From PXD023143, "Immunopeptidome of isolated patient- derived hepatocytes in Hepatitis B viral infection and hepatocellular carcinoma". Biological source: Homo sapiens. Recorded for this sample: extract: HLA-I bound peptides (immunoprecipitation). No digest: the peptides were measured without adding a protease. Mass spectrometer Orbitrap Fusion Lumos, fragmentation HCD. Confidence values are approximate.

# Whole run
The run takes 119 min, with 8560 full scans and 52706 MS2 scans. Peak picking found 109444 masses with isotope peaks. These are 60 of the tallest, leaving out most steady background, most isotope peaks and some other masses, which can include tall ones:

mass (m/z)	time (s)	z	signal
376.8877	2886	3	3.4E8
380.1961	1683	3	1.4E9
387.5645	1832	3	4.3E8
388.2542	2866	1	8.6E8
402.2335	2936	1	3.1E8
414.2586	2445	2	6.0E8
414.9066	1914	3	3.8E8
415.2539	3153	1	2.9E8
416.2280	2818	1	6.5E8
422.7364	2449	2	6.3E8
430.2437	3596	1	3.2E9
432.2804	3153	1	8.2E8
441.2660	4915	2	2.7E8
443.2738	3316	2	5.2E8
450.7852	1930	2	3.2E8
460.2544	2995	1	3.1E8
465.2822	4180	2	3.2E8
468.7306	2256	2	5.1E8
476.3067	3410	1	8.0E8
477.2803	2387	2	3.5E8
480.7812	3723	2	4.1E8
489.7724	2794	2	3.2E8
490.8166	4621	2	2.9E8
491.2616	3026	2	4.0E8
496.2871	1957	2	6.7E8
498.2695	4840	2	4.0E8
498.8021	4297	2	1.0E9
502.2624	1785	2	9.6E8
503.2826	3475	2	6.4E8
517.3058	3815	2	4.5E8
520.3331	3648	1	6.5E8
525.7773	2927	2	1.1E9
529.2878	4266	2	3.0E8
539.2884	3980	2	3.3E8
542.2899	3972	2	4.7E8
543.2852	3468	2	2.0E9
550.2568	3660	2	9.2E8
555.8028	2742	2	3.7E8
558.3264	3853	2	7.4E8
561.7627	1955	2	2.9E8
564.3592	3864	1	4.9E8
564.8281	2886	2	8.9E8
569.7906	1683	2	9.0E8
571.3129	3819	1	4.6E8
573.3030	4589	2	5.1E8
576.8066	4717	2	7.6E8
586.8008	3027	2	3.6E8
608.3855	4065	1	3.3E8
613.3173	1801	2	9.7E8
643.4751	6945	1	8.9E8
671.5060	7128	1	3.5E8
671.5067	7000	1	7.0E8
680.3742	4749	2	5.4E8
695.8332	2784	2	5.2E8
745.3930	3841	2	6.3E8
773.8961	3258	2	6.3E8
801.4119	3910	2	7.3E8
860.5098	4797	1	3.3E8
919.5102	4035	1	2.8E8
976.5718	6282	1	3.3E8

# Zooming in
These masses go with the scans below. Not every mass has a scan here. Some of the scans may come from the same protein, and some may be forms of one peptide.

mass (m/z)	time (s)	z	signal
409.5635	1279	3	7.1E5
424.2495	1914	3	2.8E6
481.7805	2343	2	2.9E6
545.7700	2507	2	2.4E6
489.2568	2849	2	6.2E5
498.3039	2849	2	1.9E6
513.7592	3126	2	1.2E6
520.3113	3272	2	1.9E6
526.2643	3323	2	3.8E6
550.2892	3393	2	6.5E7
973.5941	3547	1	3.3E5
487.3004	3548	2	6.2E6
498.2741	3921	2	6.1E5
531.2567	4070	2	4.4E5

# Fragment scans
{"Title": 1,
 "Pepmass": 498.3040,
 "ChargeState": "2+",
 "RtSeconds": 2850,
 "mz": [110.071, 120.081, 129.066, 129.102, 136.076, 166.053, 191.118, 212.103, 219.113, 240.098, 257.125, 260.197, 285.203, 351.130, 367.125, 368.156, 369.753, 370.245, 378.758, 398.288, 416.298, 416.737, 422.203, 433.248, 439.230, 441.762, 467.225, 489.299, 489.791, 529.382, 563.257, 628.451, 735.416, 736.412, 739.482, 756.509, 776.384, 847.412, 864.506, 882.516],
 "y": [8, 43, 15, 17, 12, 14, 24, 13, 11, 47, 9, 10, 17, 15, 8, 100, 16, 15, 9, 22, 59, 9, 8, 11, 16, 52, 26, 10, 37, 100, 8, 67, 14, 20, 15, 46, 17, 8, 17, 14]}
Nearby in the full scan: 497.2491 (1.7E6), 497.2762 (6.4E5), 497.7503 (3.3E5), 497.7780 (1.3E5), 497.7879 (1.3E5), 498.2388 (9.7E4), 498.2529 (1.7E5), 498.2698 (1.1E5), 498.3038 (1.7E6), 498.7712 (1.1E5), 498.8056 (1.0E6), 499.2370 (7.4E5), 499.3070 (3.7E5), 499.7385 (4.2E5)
Annotated peaks:
mz,ion
260.197,y2+
416.298,y3+
529.382,y4+
628.451,y5+
756.509,y6+
378.758,y6++
240.098,b2+
368.156,b3+
467.225,b4+
736.412,b6+
864.506,b7+
398.288,y3-H2O+
739.482,y6-NH3+
370.245,y6-NH3++
351.130,b3-NH3+
212.103,a2+
439.230,a4+
489.299,precursor-H2O++
489.791,precursor-NH3++
257.125,QQ internal
285.203,RK internal
Matches:
  [Gln->pyro-Glu]-QQQVIRKI | 99%
Protein: Heat shock factor protein 2 (HSF2, Q03933)

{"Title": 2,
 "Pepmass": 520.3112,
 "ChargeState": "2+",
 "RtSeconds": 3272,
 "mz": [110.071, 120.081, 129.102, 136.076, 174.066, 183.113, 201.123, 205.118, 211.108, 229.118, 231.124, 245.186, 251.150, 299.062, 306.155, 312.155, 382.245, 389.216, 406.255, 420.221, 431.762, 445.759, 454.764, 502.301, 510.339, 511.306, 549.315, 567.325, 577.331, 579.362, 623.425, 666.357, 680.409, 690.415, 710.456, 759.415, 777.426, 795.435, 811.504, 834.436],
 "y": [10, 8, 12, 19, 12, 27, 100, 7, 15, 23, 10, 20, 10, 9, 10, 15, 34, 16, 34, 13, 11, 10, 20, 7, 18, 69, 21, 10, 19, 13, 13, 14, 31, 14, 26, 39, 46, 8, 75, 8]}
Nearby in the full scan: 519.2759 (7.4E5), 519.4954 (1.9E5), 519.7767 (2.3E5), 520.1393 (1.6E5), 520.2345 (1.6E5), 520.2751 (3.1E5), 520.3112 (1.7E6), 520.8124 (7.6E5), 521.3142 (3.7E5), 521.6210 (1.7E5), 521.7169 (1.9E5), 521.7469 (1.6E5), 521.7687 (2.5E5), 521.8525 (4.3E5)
Annotated peaks:
mz,ion
245.186,y2+
382.245,y3+
510.339,y4+
623.425,y5+
710.456,y6+
811.504,y7+
406.255,y7++
229.118,b2+
795.435,b7+
454.764,b8++
211.108,b2-H2O+
312.155,b3-H2O+
777.426,b7-H2O+
389.216,b7-H2O++
445.759,b8-H2O++
201.123,a2+
511.306,precursor-H2O++
251.150,HL internal
110.071,H immonium
Matches:
  EVTSLKHLL | 99%
Protein: Aftiphilin (AFTPH, Q6ULP2)

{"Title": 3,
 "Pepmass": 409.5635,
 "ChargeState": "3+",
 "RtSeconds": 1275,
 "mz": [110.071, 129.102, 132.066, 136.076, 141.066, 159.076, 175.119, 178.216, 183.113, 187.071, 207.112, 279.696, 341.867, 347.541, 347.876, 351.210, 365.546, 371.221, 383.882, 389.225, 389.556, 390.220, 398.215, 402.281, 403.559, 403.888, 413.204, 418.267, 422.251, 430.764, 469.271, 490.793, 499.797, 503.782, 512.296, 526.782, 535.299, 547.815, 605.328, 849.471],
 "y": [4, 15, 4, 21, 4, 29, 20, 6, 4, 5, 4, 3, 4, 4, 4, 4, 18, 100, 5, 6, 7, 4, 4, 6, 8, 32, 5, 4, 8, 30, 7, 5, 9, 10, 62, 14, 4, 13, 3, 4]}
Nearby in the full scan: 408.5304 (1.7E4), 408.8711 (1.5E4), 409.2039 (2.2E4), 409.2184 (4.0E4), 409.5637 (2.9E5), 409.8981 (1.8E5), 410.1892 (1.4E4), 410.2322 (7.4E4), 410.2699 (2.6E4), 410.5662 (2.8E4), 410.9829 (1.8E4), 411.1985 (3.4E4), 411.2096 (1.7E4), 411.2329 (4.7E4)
Annotated peaks:
mz,ion
175.119,y1+
402.281,y3+
279.696,y4++
347.541,y7+++
371.221,y8+++
187.071,b2+
413.204,b6++
526.782,b8++
430.764,y6-NH3++
512.296,y7-NH3++
547.815,y8-NH3++
159.076,a2+
403.559,precursor-H2O+++
403.888,precursor-NH3+++
136.076,Y immonium
347.876,y7+++ isotope
Matches:
  DAYYRRVKR | 95%
Protein: FACT complex subunit SPT16 (SUPT16H, Q9Y5B9)

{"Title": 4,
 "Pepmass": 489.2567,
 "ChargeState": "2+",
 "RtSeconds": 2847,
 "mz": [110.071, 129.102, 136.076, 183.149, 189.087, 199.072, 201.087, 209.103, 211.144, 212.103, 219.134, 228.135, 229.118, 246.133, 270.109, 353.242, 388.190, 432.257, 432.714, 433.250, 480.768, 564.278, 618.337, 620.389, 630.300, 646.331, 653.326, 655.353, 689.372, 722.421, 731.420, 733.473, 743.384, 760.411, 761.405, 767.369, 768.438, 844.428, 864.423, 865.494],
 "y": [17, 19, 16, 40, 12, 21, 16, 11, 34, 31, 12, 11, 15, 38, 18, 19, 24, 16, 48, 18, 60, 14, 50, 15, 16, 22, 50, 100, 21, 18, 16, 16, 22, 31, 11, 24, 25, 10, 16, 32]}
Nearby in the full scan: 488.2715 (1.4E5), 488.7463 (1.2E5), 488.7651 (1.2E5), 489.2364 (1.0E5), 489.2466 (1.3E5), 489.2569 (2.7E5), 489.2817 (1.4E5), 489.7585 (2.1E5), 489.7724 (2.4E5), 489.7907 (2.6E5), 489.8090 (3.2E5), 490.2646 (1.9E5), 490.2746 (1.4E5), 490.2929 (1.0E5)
Annotated peaks:
mz,ion
653.326,y6+
767.369,y7+
864.423,y8+
432.714,y8++
211.144,b2+
646.331,b6+
201.087,y2-H2O+
183.149,a2+
564.278,PSHLE internal
110.071,H immonium
Matches:
  LPNPSHLEA | 99%
Protein: 2-oxoadipate dehydrogenase complex component E1 (DHTKD1, Q96HY7)
Looks chimeric with: DTAAWTVGR (2+), giving y4+ 432.257, y5+ 618.337, y6+ 689.372, y7+ 760.411

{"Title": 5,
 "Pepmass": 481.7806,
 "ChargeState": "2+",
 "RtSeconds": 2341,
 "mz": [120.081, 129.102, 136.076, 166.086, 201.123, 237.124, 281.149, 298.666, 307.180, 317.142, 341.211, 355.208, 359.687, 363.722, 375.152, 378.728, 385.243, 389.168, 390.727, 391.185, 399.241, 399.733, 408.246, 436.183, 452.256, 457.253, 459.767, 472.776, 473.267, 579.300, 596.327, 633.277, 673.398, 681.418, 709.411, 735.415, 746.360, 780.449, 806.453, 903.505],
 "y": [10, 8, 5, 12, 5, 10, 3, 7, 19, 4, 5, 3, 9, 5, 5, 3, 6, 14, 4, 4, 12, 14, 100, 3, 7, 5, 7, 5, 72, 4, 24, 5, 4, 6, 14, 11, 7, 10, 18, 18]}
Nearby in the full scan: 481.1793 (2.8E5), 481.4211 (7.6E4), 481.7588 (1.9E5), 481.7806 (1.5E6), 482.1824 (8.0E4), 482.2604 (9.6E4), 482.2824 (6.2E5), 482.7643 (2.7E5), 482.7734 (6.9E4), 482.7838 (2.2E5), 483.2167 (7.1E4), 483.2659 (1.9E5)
Annotated peaks:
mz,ion
166.086,y1+
237.124,y2+
735.415,y6+
806.453,y7+
457.253,b4+
307.180,b5++
363.722,b6++
399.241,b7++
596.327,b5-NH3+
298.666,b5-NH3++
709.411,b6-NH3+
355.208,b6-NH3++
780.449,b7-NH3+
390.727,b7-NH3++
472.776,precursor-H2O++
473.267,precursor-NH3++
120.081,F immonium
Matches:
  RATQRIAF | 99%
Protein: Acyl-CoA dehydrogenase family member 11 (ACAD11, Q709F0)

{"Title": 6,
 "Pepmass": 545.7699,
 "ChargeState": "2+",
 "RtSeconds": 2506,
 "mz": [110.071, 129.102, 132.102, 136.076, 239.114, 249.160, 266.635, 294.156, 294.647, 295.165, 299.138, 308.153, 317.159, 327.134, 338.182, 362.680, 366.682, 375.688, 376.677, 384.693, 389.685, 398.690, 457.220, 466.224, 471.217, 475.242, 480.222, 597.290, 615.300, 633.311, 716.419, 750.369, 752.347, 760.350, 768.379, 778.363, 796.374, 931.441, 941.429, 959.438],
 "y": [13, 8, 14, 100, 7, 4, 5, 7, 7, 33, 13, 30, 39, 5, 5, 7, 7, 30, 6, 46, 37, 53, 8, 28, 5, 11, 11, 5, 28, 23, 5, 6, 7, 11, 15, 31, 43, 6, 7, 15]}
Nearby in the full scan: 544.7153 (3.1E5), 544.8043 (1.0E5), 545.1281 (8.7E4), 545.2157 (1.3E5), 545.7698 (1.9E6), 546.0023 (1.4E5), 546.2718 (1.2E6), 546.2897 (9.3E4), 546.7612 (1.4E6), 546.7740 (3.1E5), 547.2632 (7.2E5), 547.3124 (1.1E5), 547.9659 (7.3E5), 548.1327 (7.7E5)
Annotated peaks:
mz,ion
132.102,y1+
295.165,y2+
239.114,b2+
338.182,b3+
475.242,b4+
266.635,b5++
633.311,b6+
317.159,b6++
796.374,b7+
398.690,b7++
959.438,b8+
480.222,b8++
615.300,b6-H2O+
308.153,b6-H2O++
778.363,b7-H2O+
389.685,b7-H2O++
941.429,b8-H2O+
471.217,b8-H2O++
768.379,a7+
931.441,a8+
294.156,VHG internal
299.138,YY-CO internal
327.134,YY internal
110.071,H immonium
136.076,Y immonium
Matches:
  HTVHGTYYI | 99%
Protein: Biotinidase (BTD, P43251)

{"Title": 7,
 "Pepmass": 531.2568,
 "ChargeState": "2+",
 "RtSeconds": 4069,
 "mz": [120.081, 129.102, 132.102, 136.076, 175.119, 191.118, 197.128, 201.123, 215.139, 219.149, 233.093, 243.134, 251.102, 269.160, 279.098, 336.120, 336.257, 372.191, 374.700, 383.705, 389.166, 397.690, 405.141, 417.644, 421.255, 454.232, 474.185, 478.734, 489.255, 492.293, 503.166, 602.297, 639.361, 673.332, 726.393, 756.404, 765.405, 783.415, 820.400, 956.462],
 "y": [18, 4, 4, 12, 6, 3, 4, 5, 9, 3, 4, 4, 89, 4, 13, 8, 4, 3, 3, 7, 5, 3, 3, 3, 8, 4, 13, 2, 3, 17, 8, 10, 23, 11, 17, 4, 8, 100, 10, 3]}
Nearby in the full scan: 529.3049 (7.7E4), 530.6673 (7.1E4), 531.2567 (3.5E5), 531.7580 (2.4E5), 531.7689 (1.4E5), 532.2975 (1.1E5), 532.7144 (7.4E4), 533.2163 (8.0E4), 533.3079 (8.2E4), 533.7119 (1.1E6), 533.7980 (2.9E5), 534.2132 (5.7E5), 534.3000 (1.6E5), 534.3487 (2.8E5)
Annotated peaks:
mz,ion
175.119,y1+
421.255,y3+
492.293,y4+
639.361,y5+
726.393,y6+
783.415,y7+
279.098,b2+
336.120,b3+
765.405,y7-H2O+
405.141,b4-H2O+
251.102,a2+
120.081,F immonium
136.076,Y immonium
Matches:
  DYGSFAFVR | 99%
Protein: Mitogen-activated protein kinase kinase kinase 4 (MAP3K4, Q9Y6R4)

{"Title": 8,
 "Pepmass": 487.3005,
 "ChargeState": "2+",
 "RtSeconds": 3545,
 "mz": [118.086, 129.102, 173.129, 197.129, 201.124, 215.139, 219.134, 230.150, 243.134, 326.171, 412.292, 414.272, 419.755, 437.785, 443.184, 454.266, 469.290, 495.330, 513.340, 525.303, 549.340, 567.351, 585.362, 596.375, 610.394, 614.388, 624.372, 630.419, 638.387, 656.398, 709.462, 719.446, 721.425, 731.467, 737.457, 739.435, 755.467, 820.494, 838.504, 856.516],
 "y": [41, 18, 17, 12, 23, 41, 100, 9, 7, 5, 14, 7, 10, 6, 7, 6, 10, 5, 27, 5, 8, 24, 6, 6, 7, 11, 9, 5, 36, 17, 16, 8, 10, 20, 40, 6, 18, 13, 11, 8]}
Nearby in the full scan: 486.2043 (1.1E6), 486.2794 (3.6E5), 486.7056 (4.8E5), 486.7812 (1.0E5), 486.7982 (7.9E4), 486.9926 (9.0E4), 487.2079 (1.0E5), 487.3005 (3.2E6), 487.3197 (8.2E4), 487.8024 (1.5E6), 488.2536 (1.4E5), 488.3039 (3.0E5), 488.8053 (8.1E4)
Annotated peaks:
mz,ion
118.086,y1+
219.134,y2+
630.419,y6+
731.467,y7+
243.134,b2+
585.362,b5+
656.398,b6+
755.467,b7+
856.516,b8+
201.124,y2-H2O+
326.171,b3-H2O+
454.266,b4-H2O+
567.351,b5-H2O+
638.387,b6-H2O+
737.457,b7-H2O+
838.504,b8-H2O+
419.755,b8-H2O++
215.139,a2+
230.150,TK internal
412.292,KIAV internal
414.272,TKIA internal
Matches:
  ELTKIAVTV | 99%
Protein: Wolframin (WFS1, O76024)

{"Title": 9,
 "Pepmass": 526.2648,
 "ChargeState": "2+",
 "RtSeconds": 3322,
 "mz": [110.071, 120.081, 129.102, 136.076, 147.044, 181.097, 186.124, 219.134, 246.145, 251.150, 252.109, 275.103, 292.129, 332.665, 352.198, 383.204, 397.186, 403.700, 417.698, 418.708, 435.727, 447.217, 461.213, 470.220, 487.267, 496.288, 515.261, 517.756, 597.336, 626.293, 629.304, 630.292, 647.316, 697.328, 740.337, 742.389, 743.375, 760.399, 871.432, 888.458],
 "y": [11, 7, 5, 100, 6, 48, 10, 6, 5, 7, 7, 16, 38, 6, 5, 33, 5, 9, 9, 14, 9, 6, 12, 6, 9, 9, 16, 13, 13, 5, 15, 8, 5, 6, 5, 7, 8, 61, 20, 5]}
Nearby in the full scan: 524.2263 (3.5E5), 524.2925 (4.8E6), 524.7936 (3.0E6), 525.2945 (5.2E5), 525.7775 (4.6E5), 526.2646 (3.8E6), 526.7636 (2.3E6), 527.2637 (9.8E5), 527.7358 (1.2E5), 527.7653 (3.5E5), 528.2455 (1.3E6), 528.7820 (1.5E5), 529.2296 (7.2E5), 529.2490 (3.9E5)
Annotated peaks:
mz,ion
246.145,y2+
383.204,y3+
496.288,y4+
597.336,y5+
760.399,y6+
888.458,y7+
292.129,b2+
742.389,y6-H2O+
743.375,y6-NH3+
871.432,y7-NH3+
435.727,y7-H2O++
275.103,b2-NH3+
517.756,precursor-NH3++
251.150,LH internal
252.109,HN internal
352.198,TLH internal
515.261,YTLH internal
110.071,H immonium
136.076,Y immonium
Matches:
  YQYTLHNI | 99%
Protein: Zinc finger FYVE domain-containing protein 16 (ZFYVE16, Q7Z3T8)

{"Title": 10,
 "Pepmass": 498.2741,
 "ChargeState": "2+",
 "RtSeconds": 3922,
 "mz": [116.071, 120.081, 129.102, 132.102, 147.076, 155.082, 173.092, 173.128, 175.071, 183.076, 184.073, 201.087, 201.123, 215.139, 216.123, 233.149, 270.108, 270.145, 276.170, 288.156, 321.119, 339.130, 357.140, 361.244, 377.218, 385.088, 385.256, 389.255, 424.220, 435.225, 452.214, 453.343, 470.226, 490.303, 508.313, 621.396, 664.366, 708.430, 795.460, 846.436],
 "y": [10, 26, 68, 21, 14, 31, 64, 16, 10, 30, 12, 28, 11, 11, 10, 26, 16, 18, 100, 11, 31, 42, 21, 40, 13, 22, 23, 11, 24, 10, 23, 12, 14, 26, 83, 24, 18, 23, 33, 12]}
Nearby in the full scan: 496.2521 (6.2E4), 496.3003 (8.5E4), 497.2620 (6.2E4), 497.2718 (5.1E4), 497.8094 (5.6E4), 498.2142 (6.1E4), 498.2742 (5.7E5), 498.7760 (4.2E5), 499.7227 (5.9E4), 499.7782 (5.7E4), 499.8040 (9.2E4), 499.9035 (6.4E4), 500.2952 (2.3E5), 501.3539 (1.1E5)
Annotated peaks:
mz,ion
132.102,y1+
233.149,y2+
361.244,y3+
508.313,y4+
621.396,y5+
708.430,y6+
795.460,y7+
201.087,b2+
215.139,y2-H2O+
490.303,y4-H2O+
183.076,b2-H2O+
270.108,b3-H2O+
357.140,b4-H2O+
470.226,b5-H2O+
846.436,b8-H2O+
173.092,a2+
147.076,SS-CO internal
173.128,SI-CO internal
175.071,SS internal
201.123,SI internal
270.145,SSI-H2O internal
276.170,FK internal
288.156,SSI internal
377.218,FKT internal
389.255,IFK internal
435.225,SSIF internal
120.081,F immonium
Matches:
  EASSIFKTL | 99%
Protein: Guanylate cyclase activator 2B (GUCA2B, Q16661)

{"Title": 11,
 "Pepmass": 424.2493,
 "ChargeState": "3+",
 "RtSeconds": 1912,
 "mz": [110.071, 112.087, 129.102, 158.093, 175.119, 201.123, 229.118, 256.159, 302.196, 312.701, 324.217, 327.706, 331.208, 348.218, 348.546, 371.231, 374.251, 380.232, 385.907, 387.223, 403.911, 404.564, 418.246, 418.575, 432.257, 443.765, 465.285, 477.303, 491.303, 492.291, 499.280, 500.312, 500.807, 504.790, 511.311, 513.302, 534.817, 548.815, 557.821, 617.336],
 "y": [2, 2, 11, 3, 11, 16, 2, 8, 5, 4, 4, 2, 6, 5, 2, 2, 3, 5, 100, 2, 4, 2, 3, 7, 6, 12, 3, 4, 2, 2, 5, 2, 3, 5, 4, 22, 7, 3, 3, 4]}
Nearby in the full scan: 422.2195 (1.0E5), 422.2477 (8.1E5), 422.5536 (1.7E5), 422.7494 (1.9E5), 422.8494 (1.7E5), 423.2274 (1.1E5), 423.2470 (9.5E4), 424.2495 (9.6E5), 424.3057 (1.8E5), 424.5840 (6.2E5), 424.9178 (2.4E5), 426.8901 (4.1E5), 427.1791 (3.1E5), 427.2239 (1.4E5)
Annotated peaks:
mz,ion
175.119,y1+
331.208,y3+
432.257,y4+
617.336,y6+
387.223,y7++
443.765,y8++
385.907,y10+++
229.118,b2+
327.706,b5++
499.280,b9++
548.815,b10++
158.093,y1-NH3+
513.302,y9-NH3++
201.123,a2+
418.246,precursor-H2O+++
418.575,precursor-NH3+++
112.087,R-NH3 immonium
Matches:
  DIRLRGQTGVR | 99%
Protein: 3',5'-cyclic-AMP phosphodiesterase 7B (PDE7B, Q9NP56)

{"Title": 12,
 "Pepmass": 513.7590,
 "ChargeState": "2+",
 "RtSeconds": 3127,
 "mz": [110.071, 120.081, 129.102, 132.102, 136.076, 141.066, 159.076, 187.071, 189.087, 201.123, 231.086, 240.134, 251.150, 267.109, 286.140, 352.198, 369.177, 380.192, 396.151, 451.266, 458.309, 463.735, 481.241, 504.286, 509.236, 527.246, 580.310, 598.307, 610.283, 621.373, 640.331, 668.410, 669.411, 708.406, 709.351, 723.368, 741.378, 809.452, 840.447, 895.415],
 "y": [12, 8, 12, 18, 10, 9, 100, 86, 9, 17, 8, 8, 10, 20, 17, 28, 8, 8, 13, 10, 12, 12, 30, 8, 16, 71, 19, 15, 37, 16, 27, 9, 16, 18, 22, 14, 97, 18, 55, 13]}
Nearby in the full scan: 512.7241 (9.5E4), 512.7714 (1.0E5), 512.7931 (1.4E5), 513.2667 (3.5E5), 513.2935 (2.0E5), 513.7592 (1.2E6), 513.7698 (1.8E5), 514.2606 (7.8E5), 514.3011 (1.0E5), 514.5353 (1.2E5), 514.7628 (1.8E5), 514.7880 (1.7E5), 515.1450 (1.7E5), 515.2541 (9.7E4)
Annotated peaks:
mz,ion
132.102,y1+
527.246,y4+
640.331,y5+
741.378,y6+
840.447,y7+
187.071,b2+
286.140,b3+
895.415,b8+
509.236,y4-H2O+
723.368,y6-H2O+
369.177,b4-H2O+
159.076,a2+
201.123,VT internal
251.150,IH internal
267.109,HE internal
352.198,TIH internal
380.192,IHE internal
396.151,HEE internal
451.266,VTIH internal
481.241,TIHE internal
110.071,H immonium
Matches:
  DAVTIHEEI | 99%
Protein: Zinc finger FYVE domain-containing protein 16 (ZFYVE16, Q7Z3T8)
Looks chimeric with: DTTSYLIGR (2+), giving y4+ 458.309, y5+ 621.373, y6+ 708.406, y7+ 809.452

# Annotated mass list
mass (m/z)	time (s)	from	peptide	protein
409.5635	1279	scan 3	DAYYRRVKR	SUPT16H
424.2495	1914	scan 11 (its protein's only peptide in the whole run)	DIRLRGQTGVR	PDE7B (rests on one peptide)
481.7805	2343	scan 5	RATQRIAF	ACAD11
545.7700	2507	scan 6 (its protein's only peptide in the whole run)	HTVHGTYYI	BTD (rests on one peptide)
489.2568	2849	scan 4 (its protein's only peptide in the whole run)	LPNPSHLEA	DHTKD1 (rests on one peptide)
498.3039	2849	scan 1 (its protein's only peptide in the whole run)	[Gln->pyro-Glu]-QQQVIRKI	HSF2 (rests on one peptide)
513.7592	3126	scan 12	DAVTIHEEI	ZFYVE16
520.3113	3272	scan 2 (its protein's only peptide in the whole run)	EVTSLKHLL	AFTPH (rests on one peptide)
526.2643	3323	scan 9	YQYTLHNI	ZFYVE16
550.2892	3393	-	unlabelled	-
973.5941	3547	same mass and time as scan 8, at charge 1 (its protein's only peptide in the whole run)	ELTKIAVTV	WFS1 (rests on one peptide)
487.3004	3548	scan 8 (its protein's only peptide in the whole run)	ELTKIAVTV	WFS1 (rests on one peptide)
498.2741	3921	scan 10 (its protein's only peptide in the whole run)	EASSIFKTL	GUCA2B (rests on one peptide)
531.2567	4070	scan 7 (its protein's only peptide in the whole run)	DYGSFAFVR	MAP3K4 (rests on one peptide)

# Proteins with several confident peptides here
- Scans 9 and 12: 2 peptides of Zinc finger FYVE domain-containing protein 16 (ZFYVE16, Q7Z3T8). These scans cover residues 409-417 and 1235-1242 of its 1539 residues.